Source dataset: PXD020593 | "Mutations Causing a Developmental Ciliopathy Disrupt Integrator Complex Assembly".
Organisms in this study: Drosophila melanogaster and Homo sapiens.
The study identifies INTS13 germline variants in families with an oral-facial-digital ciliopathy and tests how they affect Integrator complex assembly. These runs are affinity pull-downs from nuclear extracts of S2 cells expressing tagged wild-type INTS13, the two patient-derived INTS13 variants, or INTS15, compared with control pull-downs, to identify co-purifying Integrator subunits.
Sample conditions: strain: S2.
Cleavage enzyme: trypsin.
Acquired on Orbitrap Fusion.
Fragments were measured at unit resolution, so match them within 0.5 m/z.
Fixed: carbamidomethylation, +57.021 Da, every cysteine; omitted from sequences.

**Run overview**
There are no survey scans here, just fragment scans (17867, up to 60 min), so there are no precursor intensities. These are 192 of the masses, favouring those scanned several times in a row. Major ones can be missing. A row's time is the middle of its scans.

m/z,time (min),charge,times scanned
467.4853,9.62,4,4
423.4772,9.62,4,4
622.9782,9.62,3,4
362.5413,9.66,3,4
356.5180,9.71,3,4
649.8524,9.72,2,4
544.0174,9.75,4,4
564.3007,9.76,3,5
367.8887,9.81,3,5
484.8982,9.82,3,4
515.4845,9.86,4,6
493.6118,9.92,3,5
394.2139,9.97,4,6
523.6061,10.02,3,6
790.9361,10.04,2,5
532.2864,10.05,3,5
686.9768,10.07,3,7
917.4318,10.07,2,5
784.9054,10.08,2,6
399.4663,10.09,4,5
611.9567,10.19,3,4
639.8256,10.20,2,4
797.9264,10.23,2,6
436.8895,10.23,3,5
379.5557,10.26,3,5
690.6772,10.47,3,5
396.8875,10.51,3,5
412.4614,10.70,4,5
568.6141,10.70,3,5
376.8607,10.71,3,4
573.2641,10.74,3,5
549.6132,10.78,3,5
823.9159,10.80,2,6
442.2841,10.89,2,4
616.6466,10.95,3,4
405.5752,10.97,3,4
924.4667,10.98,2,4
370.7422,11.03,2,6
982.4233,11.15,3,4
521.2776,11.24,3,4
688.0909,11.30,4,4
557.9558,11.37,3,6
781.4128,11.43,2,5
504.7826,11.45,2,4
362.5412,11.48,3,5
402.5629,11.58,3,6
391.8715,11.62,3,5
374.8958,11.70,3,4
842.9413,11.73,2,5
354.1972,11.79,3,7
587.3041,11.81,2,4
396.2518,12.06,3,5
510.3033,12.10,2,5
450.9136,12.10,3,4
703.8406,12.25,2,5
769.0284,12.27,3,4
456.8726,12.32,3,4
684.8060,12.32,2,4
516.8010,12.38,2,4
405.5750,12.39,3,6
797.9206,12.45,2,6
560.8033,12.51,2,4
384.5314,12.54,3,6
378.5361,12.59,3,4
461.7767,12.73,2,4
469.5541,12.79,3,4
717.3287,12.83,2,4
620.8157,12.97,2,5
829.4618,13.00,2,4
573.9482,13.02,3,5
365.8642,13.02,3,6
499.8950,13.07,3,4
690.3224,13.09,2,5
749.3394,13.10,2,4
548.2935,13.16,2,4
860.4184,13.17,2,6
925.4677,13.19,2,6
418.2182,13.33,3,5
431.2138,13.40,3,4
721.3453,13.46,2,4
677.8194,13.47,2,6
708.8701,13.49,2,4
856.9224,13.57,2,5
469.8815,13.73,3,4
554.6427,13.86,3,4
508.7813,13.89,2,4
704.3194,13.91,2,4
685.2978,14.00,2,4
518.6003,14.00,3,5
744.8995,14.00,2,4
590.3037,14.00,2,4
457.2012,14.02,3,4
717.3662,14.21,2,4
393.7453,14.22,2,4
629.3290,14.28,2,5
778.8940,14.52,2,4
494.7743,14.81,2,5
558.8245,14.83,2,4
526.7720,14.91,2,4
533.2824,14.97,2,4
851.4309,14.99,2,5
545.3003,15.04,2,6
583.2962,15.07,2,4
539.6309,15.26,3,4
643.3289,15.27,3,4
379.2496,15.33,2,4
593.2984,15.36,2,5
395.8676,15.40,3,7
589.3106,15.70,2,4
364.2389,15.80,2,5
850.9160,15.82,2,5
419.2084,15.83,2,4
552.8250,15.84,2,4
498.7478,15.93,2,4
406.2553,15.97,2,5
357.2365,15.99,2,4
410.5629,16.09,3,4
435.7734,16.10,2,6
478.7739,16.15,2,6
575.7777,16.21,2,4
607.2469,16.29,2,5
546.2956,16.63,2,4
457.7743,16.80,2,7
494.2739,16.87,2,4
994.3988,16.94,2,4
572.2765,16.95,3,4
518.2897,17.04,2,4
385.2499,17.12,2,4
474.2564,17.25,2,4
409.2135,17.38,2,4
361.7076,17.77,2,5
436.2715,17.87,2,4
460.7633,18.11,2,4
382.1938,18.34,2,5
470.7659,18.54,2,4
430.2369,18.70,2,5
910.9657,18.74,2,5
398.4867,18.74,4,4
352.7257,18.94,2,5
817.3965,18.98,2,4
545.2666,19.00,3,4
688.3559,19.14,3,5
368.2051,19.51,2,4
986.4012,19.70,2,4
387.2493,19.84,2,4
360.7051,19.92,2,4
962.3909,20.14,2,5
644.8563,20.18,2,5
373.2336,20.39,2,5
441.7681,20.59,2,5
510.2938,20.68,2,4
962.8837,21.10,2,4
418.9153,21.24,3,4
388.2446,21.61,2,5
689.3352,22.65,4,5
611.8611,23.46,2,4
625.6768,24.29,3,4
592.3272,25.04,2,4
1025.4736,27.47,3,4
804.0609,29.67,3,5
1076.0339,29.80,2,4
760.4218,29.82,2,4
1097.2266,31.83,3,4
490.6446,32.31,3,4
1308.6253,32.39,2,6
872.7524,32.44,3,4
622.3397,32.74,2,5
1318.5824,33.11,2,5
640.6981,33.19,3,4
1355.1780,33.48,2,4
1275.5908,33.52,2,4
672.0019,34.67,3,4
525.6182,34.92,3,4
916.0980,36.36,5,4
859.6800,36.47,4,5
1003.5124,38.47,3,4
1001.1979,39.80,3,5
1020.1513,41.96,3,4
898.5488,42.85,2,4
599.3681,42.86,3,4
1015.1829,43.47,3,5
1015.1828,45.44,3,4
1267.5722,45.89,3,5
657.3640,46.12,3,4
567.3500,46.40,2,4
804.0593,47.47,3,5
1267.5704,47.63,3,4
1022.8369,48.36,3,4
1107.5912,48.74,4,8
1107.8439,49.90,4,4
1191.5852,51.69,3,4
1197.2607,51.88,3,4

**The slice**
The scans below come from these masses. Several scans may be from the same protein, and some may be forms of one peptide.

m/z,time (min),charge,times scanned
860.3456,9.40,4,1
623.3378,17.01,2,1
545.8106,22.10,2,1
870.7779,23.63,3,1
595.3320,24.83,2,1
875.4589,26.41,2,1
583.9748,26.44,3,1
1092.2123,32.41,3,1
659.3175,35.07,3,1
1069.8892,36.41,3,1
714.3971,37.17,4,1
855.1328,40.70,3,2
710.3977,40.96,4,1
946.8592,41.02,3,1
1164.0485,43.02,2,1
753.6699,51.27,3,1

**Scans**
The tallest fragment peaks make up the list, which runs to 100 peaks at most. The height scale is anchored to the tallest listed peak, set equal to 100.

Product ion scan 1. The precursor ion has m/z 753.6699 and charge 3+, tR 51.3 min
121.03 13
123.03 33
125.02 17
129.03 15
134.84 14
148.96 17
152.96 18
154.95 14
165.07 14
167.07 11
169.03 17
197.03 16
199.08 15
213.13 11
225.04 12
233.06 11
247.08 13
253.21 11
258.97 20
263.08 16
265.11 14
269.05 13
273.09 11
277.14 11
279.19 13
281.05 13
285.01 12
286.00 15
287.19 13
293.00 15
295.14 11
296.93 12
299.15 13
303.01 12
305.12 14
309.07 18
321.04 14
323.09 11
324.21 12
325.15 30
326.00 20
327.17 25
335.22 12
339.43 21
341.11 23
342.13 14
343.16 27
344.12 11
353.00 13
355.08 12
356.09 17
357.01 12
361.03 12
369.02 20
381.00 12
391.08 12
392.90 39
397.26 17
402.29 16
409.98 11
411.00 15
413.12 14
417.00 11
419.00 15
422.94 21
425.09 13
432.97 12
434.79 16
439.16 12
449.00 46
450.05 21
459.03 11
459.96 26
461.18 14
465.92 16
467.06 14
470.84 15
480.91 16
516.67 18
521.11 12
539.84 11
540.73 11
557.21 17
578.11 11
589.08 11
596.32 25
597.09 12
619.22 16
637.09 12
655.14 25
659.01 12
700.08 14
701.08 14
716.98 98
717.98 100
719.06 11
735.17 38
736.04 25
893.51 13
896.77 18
Possible peptides: unknown

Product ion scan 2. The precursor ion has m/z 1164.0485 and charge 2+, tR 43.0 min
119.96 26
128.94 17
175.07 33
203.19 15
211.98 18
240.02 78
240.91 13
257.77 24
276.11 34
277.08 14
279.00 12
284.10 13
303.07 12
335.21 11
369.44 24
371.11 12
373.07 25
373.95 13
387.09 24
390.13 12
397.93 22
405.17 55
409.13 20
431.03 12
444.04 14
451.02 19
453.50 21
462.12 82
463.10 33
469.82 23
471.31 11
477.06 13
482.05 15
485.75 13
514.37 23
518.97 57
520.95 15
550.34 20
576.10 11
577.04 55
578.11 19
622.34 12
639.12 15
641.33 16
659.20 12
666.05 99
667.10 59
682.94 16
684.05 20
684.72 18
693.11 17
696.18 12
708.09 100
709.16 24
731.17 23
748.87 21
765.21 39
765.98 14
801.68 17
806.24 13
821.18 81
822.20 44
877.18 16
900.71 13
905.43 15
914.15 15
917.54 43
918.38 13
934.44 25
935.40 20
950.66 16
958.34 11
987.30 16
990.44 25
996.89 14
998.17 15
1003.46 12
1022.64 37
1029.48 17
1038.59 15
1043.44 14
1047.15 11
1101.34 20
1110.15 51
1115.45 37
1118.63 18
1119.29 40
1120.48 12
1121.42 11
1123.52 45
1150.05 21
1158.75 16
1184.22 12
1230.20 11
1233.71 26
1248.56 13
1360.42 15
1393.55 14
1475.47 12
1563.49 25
Possible peptides: {"[+42.0106]-SQFNFVSDLQNALIMDGETR": "99%"}
Source protein: Cell division cycle protein 20 homolog (fzy, Q6NR32)
Peak labels: imm F at 119.96, y1 at 175.07, b2-H2O at 240.02, b2 at 257.77, y2 at 276.11, b3-H2O or y3-H2O at 387.09, y3 or b3 at 405.17, y4-H2O at 444.04, y4 at 462.12, y4 13C at 463.10, b4 at 518.97, y5 at 577.04, y5 13C at 578.11, b5 at 666.05, y6 at 708.09, y6 13C at 709.16, b6 at 765.21, y7 at 821.18, y7 13C at 822.20, y8 at 934.44, y9-H2O at 987.30, y10 at 1119.29, y10 13C at 1120.48, y12 at 1360.42, b12 at 1393.55, y13 at 1475.47

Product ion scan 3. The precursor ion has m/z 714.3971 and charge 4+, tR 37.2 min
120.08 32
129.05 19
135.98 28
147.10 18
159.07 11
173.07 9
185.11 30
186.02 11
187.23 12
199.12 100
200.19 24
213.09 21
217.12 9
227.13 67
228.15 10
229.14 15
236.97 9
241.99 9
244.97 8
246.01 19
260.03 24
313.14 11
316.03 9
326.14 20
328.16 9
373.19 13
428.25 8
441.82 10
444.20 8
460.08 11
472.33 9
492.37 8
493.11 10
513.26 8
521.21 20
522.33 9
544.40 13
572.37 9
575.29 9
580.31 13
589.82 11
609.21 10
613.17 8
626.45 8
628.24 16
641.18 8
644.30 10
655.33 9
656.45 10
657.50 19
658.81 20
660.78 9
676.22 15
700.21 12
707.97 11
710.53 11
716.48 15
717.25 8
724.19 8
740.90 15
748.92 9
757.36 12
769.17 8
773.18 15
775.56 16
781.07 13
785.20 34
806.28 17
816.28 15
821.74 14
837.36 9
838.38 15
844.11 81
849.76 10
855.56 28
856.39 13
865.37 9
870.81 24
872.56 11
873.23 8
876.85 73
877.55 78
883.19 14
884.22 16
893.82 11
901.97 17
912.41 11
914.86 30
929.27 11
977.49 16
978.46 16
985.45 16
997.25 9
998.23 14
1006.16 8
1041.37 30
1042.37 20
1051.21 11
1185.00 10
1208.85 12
Possible peptides: {"ILVLDEADKLLSLDFQGM[+15.9949]LDHVILK": "99%"}
Source protein: ATP-dependent RNA helicase me31b (me31B, P23128)
Peak labels: imm F at 120.08, y1-H2O at 129.05, y1 at 147.10, a2 at 199.12, b2 at 227.13, y2 at 260.03, b3 at 326.14, y3 at 373.19, y4 at 472.33, y5 at 609.21, y12²⁺ at 716.48, y6 at 724.19, y14²⁺ at 816.28, y7 at 837.36, y15²⁺ at 873.23, y23³⁺ at 876.85, y24³⁺ at 914.86, y9 at 1041.37, y9 13C at 1042.37, y18²⁺ at 1051.21, y21²⁺ at 1208.85

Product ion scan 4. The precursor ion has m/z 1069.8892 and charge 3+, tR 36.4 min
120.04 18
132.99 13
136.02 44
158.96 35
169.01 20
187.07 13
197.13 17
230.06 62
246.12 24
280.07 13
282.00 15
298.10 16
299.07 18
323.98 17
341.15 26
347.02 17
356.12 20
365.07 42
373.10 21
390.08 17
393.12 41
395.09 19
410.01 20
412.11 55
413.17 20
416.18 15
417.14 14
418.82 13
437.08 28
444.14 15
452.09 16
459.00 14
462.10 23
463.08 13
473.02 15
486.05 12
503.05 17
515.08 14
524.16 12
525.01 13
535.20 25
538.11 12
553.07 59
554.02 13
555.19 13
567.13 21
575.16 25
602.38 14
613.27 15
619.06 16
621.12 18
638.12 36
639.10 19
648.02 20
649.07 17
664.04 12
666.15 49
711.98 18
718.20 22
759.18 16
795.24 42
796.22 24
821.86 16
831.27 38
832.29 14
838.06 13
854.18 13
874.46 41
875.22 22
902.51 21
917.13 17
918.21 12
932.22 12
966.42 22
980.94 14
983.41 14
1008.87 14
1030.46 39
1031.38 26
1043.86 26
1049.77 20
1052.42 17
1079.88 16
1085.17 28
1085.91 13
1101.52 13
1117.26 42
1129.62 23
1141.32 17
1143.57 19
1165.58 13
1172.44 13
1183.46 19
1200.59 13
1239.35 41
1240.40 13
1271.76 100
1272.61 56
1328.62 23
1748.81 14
Possible peptides: {"TGAYCIPVLEQIDPTKDYIQALVM[+15.9949]VPTR": "99%"}
Source protein: ATP-dependent RNA helicase me31b (me31B, P23128)
Peak labels: imm Y at 136.02, b2 at 158.96, y3²⁺ at 187.07, b3 at 230.06, y3-NH3 at 356.12, a4 at 365.07, y3 at 373.10, b4 at 393.12, y7²⁺ at 416.18, b5 at 553.07, b5 13C at 554.02, b6 at 666.15, y6 at 718.20, y7 at 831.27, y7 13C at 832.29, y15²⁺ at 874.46, y8 at 902.51, y16²⁺ at 932.22, y9 at 1030.46, y9 13C at 1031.38, y18²⁺ at 1052.42, y19²⁺ at 1117.26, y10 at 1143.57, y22²⁺ at 1271.76, y23²⁺ or b12-NH3 at 1328.62

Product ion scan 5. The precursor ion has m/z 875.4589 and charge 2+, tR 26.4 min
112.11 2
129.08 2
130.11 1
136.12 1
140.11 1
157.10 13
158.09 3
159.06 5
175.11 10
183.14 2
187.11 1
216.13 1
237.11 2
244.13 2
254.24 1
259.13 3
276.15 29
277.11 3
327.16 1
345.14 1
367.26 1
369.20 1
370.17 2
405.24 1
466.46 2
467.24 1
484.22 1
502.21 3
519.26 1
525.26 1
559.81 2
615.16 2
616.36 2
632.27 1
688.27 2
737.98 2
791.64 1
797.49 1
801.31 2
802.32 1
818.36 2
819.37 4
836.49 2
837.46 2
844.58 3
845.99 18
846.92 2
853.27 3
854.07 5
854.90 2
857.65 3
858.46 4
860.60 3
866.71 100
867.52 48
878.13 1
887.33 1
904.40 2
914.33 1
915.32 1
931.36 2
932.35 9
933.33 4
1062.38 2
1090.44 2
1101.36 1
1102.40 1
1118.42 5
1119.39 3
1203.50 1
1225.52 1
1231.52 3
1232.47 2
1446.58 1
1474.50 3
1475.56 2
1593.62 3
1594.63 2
Possible peptides: {"RPLSAYMLWLNETR": "99%"}
Source protein: High mobility group protein Z (HmgZ, Q06943)
Peak labels: y1-H2O at 157.10, imm W at 159.06, y1 at 175.11, y2-NH3 at 259.13, y2 at 276.15, y4-NH3 at 502.21, y6 at 818.36, b7 at 819.37, parent-H2O²⁺ at 866.71, b8 at 932.35, b8 13C at 933.33, b9 at 1118.42, b9 13C at 1119.39, b10 at 1231.52, b10 13C at 1232.47, b12 at 1474.50, b12 13C at 1475.56, y13 at 1593.62, y13 13C at 1594.63

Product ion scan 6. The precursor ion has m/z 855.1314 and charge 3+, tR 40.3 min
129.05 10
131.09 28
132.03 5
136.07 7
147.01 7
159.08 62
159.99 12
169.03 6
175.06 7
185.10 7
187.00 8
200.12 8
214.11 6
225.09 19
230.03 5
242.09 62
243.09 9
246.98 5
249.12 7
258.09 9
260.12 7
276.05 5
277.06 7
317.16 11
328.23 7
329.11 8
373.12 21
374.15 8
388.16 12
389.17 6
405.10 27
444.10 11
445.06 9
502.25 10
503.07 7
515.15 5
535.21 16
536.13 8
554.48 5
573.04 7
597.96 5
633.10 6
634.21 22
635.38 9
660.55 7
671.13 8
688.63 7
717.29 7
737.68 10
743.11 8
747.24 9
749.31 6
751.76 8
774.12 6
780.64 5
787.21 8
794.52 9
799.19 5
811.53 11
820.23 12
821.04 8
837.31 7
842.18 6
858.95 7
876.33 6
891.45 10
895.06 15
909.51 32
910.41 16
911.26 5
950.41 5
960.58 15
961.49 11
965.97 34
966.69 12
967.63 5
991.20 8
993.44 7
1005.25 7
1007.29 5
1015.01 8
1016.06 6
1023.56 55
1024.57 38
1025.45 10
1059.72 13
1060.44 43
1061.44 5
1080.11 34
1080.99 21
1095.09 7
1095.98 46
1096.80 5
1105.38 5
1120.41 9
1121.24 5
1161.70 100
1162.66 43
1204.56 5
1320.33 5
Possible peptides: {"LQYLDLTENRLEALAADVFAGLK": "99%"}
Source protein: Common Dpr-interacting protein (cDIP, Q9VDD5)
Peak labels: y1-H2O at 129.05, imm Y at 136.07, y1 at 147.01, y3²⁺ at 159.08, a2 at 214.11, b2-NH3 at 225.09, b2 at 242.09, y2 at 260.12, y3 at 317.16, y4 at 388.16, b3 at 405.10, y5 at 535.21, y6 at 634.21, y6 13C at 635.38, y14²⁺ at 737.68, y7 at 749.31, y15²⁺ at 794.52, y8 at 820.23, y8 13C at 821.04, y16²⁺ at 858.95, y9 at 891.45, y17²⁺ at 909.51, y18²⁺ at 965.97, y19²⁺ at 1023.56, y20²⁺ at 1080.11, y21²⁺ at 1161.70, y12 at 1204.56

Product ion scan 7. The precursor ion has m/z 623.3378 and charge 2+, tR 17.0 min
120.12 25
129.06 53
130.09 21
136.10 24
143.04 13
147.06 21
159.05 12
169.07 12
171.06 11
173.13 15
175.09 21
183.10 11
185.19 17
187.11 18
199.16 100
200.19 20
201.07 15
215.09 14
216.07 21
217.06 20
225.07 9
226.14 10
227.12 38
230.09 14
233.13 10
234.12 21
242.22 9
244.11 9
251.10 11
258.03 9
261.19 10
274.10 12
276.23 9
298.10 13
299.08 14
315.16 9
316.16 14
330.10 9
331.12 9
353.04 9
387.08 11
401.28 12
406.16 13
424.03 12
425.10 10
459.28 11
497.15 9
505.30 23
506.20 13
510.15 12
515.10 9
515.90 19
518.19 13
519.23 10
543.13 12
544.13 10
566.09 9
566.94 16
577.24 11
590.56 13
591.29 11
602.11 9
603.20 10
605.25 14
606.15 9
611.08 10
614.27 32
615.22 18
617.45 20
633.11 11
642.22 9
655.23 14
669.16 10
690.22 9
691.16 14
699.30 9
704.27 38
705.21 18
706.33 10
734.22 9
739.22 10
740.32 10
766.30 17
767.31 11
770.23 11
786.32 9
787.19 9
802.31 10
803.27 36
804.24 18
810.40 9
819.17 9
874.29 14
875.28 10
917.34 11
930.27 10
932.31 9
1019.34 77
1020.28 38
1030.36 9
Possible peptides: {"LISEVAQVGDSK": "99%"}
Source protein: Cell division cycle protein 20 homolog (fzy, Q6NR32)
Peak labels: y1-H2O at 129.06, y1 at 147.06, a2 at 199.16, y2-H2O at 216.07, b2 at 227.12, y2 at 234.12, y4 at 406.16, y5 at 505.30, y11²⁺ at 566.94, parent-H2O²⁺ at 614.27, y7 at 704.27, y7 13C at 705.21, y8-NH3 at 786.32, y8 at 803.27, y8 13C at 804.24, y10 at 1019.34, y10 13C at 1020.28

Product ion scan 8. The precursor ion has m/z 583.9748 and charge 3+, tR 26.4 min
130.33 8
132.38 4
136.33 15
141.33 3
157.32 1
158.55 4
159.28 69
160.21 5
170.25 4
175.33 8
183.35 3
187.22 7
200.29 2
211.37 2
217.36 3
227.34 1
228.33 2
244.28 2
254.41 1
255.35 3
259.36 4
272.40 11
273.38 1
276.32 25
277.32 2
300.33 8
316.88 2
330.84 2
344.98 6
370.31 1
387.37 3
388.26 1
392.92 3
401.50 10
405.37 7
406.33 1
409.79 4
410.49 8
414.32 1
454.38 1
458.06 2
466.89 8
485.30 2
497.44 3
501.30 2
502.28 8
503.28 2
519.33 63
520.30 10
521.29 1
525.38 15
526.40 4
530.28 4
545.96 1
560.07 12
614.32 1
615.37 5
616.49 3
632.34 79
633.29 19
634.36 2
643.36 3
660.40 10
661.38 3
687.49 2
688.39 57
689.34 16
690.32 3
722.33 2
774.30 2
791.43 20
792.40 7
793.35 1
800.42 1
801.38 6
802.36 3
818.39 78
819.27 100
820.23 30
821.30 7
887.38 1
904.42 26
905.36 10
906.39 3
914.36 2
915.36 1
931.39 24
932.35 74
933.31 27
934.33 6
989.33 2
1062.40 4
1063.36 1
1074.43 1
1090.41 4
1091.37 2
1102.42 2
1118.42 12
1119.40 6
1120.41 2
Same neutral mass as scan 5, at another charge and at about the same time. Shared peaks include scan 5's b7, b8, b9, y2 and y6.
Possible peptides: {"RPLSAYMLWLNETR": "99%"}
Source protein: High mobility group protein Z (HmgZ, Q06943)
Peak labels: imm Y at 136.33, imm W at 159.28, y2 at 276.32, y3 at 405.37, y3 13C at 406.33, b7²⁺ at 410.49, y4-NH3 at 502.28, y4-NH3 13C at 503.28, y4 at 519.33, y4 13C at 520.30, b5 at 525.38, b5 13C at 526.40, b9²⁺ at 560.07, y5-NH3 at 615.37, y5 at 632.34, y5 13C at 633.29, a6 at 660.40, b6 at 688.39, b6 13C at 689.34, y6 at 818.39, b7 at 819.27, b7 13C at 820.23, y7 at 931.39, b8 at 932.35, b8 13C at 933.31, y8 at 1062.40, y8 13C at 1063.36, b9 at 1118.42, b9 13C at 1119.40

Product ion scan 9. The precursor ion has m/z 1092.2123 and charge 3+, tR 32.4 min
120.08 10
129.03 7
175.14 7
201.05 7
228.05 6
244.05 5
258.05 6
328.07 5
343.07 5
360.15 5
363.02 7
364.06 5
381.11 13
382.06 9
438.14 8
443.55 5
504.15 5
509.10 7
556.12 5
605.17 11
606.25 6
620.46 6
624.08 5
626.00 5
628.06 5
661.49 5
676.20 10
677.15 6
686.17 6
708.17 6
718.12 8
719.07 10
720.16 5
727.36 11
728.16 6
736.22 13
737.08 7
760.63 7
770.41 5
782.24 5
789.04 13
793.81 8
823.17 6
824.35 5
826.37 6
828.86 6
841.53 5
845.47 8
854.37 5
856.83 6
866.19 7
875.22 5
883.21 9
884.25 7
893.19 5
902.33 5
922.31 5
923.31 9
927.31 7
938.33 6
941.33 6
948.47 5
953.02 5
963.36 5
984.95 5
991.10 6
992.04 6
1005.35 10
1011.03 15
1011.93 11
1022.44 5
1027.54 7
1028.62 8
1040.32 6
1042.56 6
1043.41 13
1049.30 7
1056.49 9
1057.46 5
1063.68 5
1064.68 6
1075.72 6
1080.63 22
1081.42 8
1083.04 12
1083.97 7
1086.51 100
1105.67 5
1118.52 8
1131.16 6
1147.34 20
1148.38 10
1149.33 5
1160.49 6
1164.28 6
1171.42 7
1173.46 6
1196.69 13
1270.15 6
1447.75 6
Possible peptides: {"ENHGANIFGVAFNTLLGKDEPQVFATAGSNR": "99%"}
Source protein: Polycomb protein esc (esc, Q24338)
Peak labels: imm F at 120.08, y1 at 175.14, b2 at 244.05, b3-H2O at 363.02, b3 at 381.11, b4 at 438.14, y5 at 504.15, b5 at 509.10, y6 at 605.17, y7 at 676.20, b7-NH3 at 719.07, b7-NH3 13C at 720.16, b7 at 736.22, b7 13C at 737.08, y15²⁺ at 789.04, b15²⁺ at 793.81, y8 at 823.17, y16²⁺ at 845.47, b8 at 883.21, b9-NH3 at 923.31, y29³⁺ at 1011.03, y20²⁺ at 1083.04, parent-H2O³⁺ at 1086.51, y21²⁺ at 1118.52, y11 at 1147.34, y11 13C at 1148.38, y23²⁺ at 1196.69, y24²⁺ at 1270.15, y28²⁺ at 1447.75

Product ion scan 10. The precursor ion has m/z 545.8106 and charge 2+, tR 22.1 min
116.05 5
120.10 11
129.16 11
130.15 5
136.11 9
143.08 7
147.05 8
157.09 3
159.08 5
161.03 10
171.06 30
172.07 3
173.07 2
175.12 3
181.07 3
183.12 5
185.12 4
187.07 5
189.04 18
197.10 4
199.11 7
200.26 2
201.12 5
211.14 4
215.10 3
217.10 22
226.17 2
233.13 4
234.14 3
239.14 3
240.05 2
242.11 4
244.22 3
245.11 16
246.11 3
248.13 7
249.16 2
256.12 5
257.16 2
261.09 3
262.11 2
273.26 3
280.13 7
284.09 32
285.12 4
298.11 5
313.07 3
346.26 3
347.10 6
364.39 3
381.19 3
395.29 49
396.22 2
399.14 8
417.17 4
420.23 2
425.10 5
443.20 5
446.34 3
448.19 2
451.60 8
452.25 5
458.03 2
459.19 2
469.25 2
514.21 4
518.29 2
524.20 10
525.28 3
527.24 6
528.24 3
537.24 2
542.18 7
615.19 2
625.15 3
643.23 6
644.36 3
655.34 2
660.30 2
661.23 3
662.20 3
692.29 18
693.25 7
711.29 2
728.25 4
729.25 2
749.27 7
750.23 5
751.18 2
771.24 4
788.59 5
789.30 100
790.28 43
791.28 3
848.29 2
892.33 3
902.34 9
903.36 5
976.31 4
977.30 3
Possible peptides: {"STLPFPTVTK": "99%"}
Source protein: Polycomb protein esc (esc, Q24338)
Peak labels: imm F at 120.10, y1-H2O at 129.16, y1 at 147.05, a2 at 161.03, b2-H2O at 171.06, b2 at 189.04, y2 at 248.13, b3-H2O at 284.09, b4-H2O at 381.19, y7²⁺ at 395.29, b4 at 399.14, y4 at 448.19, y5-H2O at 527.24, b6 at 643.23, b6 13C at 644.36, y6 at 692.29, y6 13C at 693.25, y7 at 789.30, y7 13C at 790.28, y8 at 902.34, y8 13C at 903.36

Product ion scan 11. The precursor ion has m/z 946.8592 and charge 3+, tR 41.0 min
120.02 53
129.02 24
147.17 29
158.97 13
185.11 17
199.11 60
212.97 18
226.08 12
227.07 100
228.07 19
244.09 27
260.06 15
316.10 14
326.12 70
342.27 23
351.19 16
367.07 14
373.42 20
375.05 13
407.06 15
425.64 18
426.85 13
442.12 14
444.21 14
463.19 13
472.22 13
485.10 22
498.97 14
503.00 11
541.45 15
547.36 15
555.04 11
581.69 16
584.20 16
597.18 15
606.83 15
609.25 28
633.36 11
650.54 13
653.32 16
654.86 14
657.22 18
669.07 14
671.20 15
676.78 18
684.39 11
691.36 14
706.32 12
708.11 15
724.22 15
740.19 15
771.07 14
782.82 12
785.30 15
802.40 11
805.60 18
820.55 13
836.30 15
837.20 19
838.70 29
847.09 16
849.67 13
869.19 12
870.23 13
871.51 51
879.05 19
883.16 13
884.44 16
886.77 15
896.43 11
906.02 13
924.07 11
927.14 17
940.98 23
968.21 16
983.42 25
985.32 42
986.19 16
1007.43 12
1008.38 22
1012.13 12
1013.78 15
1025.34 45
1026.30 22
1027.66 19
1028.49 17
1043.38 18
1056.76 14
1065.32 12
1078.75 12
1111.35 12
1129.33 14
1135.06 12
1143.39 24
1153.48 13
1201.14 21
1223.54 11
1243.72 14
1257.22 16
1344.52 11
Against scan 3, this peptide measures about 16.00 Da lighter. Recurring here: that scan's b2, b3, y1, y2, y4, y5 and y6. Moved by the same mass, divided by the ion's charge: that scan's y9 to 1025.34, y23³⁺ to 871.51.
Possible peptides: {"ILVLDEADKLLSLDFQGMLDHVILK": "99%"}
Source protein: ATP-dependent RNA helicase me31b (me31B, P23128)
Peak labels: imm F at 120.02, y1-H2O at 129.02, y1 at 147.17, a2 at 199.11, b2 at 227.07, y2 at 260.06, b3 at 326.12, y4 at 472.22, y5 at 609.25, y6-H2O at 706.32, y6 at 724.22, y23³⁺ at 871.51, parent-H2O³⁺ at 940.98, y17²⁺ at 985.32, y9-H2O at 1007.43, y9 at 1025.34, y9 13C at 1026.30, y19²⁺ at 1078.75, y10 at 1153.48, b11 at 1223.54, y22²⁺ at 1257.22

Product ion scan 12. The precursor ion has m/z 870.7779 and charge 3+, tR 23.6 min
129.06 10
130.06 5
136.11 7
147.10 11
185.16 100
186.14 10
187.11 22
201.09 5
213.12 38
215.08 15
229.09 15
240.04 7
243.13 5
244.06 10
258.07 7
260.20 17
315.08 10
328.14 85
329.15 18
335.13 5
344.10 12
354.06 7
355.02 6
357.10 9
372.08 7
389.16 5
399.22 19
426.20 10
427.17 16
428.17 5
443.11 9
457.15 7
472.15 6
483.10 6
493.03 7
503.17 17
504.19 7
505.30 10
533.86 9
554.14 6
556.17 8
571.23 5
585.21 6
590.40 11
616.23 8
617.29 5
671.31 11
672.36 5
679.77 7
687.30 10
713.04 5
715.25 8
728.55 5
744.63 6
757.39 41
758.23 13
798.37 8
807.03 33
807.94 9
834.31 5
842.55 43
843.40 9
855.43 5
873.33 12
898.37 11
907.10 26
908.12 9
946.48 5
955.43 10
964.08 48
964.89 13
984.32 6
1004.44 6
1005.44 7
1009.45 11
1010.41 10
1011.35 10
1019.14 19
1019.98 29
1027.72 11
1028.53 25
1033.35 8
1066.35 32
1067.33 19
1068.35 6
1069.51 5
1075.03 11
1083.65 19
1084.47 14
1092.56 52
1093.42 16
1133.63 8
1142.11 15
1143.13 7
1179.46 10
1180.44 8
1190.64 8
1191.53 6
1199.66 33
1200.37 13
Possible peptides: {"VIDVEQNEAVGNYIGHGQAINELK": "99%"}
Source protein: Polycomb protein esc (esc, Q24338)
Peak labels: y1-H2O at 129.06, imm Y at 136.11, y1 at 147.10, a2 at 185.16, b2 at 213.12, y2-NH3 at 243.13, y2 at 260.20, b3 at 328.14, y3 at 389.16, b4 at 427.17, b4 13C at 428.17, y4 at 503.17, y4 13C at 504.19, y9²⁺ or y14³⁺ at 505.30, y10²⁺ at 533.86, b5 at 556.17, y11²⁺ at 590.40, y5 at 616.23, y6 at 687.30, y14²⁺ at 757.39, b7 at 798.37, y15²⁺ at 807.03, y16²⁺ at 842.55, y8-NH3 at 855.43, y17²⁺ at 907.10, y18²⁺ at 964.08, y9 at 1009.45, y19-H2O²⁺ at 1019.14, y10 at 1066.35, y10 13C at 1067.33, y20-H2O²⁺ at 1083.65, y20²⁺ at 1092.56, y21²⁺ at 1142.11, y11 at 1179.46, y11 13C at 1180.44, y22²⁺ at 1199.66

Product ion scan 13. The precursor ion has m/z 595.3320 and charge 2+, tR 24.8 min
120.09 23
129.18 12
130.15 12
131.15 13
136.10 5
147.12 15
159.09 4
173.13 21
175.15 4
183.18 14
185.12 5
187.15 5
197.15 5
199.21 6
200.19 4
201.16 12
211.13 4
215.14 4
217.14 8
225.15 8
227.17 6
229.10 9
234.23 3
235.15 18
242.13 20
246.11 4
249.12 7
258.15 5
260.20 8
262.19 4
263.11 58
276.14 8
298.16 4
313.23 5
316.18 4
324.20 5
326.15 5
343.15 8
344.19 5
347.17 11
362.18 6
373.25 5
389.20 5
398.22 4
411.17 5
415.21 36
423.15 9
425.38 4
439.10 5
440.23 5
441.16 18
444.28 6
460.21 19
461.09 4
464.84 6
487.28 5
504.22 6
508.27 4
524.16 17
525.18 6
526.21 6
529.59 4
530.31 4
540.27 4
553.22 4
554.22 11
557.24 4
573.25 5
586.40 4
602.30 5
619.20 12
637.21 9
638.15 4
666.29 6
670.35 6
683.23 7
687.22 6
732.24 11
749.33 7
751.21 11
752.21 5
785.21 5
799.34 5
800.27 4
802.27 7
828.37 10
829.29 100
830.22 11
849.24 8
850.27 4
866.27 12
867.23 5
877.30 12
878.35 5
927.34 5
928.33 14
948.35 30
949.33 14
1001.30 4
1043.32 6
Possible peptides: {"LQAGAFDNLLK": "99%"}
Source protein: Common Dpr-interacting protein (cDIP, Q9VDD5)
Peak labels: imm F at 120.09, y1-H2O at 129.18, y1 at 147.12, b2-NH3 at 225.15, b2 at 242.13, y2 at 260.20, b3 at 313.23, y3 at 373.25, b5-H2O at 423.15, b5 at 441.16, y4 at 487.28, y5 at 602.30, y6-NH3 at 732.24, y6 at 749.33, b8-H2O at 799.34, y8 at 877.30, y8 13C at 878.35, y9 at 948.35, y9 13C at 949.33

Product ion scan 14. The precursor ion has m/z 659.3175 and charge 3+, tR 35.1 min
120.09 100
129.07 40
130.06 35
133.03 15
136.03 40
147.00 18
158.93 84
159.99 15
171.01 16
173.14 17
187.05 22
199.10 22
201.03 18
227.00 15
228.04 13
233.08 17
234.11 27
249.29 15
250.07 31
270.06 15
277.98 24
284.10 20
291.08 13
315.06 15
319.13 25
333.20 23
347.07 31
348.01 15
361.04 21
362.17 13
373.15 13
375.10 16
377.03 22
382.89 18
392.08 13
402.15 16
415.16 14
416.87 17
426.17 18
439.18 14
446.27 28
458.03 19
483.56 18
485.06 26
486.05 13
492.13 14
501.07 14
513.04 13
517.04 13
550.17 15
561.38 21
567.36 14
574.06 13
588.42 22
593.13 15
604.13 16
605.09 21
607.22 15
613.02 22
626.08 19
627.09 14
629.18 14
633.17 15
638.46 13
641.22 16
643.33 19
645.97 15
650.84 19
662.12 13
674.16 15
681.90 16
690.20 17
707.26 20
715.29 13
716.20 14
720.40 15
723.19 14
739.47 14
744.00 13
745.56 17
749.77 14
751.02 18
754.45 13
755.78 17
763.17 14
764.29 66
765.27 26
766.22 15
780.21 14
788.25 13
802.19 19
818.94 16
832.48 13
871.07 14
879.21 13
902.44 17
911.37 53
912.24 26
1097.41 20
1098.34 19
Possible peptides: {"NYVDCVQWFGNFVLSK": "99%"}
Source protein: Polycomb protein esc (esc, Q24338)
Peak labels: imm F at 120.09, y1-H2O at 129.07, imm Y at 136.03, y1 at 147.00, imm W at 158.93, y2 at 234.11, a2 at 250.07, b2 at 277.98, y3 at 347.07, b3 at 377.03, y4 at 446.27, b4 at 492.13, y6 at 707.26, y7 at 764.29, y7 13C at 765.27, b7 at 879.21, y8 at 911.37, y8 13C at 912.24, y9 at 1097.41

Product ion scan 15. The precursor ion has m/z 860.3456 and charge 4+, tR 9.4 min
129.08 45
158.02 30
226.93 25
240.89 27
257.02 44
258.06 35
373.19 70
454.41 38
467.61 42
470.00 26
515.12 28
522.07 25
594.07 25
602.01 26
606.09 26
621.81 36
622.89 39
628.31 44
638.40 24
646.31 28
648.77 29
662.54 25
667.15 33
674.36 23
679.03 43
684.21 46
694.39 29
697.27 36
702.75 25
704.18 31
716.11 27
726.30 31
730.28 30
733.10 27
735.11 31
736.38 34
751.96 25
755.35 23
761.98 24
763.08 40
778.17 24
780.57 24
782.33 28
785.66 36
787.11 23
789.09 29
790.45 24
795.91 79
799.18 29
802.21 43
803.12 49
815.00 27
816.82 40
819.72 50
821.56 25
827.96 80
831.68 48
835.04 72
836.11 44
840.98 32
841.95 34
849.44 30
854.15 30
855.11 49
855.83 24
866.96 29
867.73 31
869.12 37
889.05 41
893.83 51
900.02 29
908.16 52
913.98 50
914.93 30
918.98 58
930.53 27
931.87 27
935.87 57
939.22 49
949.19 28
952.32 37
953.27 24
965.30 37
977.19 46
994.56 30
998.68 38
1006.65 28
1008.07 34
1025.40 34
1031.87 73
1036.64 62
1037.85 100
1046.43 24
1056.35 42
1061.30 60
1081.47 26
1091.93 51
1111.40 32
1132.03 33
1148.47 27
Possible peptides: unassigned

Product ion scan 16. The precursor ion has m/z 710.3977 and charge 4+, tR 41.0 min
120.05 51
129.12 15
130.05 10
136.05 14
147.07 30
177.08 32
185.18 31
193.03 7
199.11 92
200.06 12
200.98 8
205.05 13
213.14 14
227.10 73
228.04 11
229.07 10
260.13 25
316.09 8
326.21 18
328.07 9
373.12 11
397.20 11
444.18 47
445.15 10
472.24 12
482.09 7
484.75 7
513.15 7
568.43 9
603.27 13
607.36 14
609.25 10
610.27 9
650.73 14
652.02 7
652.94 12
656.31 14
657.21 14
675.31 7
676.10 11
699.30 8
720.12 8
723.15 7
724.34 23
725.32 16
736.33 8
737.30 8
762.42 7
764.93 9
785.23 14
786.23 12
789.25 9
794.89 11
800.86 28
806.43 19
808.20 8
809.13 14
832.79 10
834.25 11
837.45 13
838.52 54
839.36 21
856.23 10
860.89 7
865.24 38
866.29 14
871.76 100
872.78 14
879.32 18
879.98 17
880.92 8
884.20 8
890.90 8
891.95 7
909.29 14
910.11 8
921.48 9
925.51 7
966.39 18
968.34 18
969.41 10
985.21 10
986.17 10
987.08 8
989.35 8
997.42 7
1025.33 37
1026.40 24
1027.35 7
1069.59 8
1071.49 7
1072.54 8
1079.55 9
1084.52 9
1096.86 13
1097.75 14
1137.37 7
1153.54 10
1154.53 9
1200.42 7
Same neutral mass as scan 11, at another charge and at about the same time. Shared peaks include scan 11's y1, y2, y4, y5, y6, y9, y10 and y23³⁺.
Possible peptides: {"ILVLDEADKLLSLDFQGMLDHVILK": "99%"}
Source protein: ATP-dependent RNA helicase me31b (me31B, P23128)
Peak labels: imm F at 120.05, y1 at 147.07, a2 at 199.11, b2 at 227.10, y2 at 260.13, b3 at 326.21, y3 at 373.12, y4 at 472.24, y8²⁺ at 484.75, y9²⁺ at 513.15, y5 at 609.25, b12²⁺ at 656.31, y6 at 724.34, b7-H2O at 736.33, y20³⁺ at 762.42, y13²⁺ at 764.93, y7 at 837.45, y22³⁺ at 838.52, y15²⁺ at 865.24, y23³⁺ at 871.76, y16²⁺ at 921.48, b9 at 997.42, y9 at 1025.33, y9 13C at 1026.40, y19-H2O²⁺ at 1069.59, y10 at 1153.54, y10 13C at 1154.53, y21²⁺ at 1200.42

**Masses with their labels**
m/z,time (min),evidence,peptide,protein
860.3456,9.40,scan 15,unknown,-
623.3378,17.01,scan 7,LISEVAQVGDSK,fzy
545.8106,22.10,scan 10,STLPFPTVTK,esc
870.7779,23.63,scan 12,VIDVEQNEAVGNYIGHGQAINELK,esc
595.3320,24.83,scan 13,LQAGAFDNLLK,cDIP
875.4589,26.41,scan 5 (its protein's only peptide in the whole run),RPLSAYMLWLNETR,HmgZ (rests on one peptide)
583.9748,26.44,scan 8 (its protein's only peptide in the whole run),RPLSAYMLWLNETR,HmgZ (rests on one peptide)
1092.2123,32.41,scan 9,ENHGANIFGVAFNTLLGKDEPQVFATAGSNR,esc
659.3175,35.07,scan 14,NYVDCVQWFGNFVLSK,esc
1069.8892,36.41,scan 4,TGAYCIPVLEQIDPTKDYIQALVM[+15.9949]VPTR,me31B
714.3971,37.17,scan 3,ILVLDEADKLLSLDFQGM[+15.9949]LDHVILK,me31B
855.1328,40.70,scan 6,LQYLDLTENRLEALAADVFAGLK,cDIP
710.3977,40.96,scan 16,ILVLDEADKLLSLDFQGMLDHVILK,me31B
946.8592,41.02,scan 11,ILVLDEADKLLSLDFQGMLDHVILK,me31B
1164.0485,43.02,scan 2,[+42.0106]-SQFNFVSDLQNALIMDGETR,fzy
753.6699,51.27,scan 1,unknown,-

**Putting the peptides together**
- Scans 2 and 7: 2 peptides of Cell division cycle protein 20 homolog (fzy, Q6NR32). These scans cover residues 2-21 and 142-153 of its 526 residues.
- Scans 3, 4, 11 and 16: 2 peptides of ATP-dependent RNA helicase me31b (me31B, P23128). These scans cover residues 109-136 and 203-227 of its 459 residues.
- Scans 6 and 13: 2 peptides of Common Dpr-interacting protein (cDIP, Q9VDD5). These scans cover residues 180-213 of its 554 residues.
- Scans 9, 10, 12 and 14: 4 peptides of Polycomb protein esc (esc, Q24338). These scans cover residues 70-100, 154-177, 265-274 and 287-302 of its 425 residues.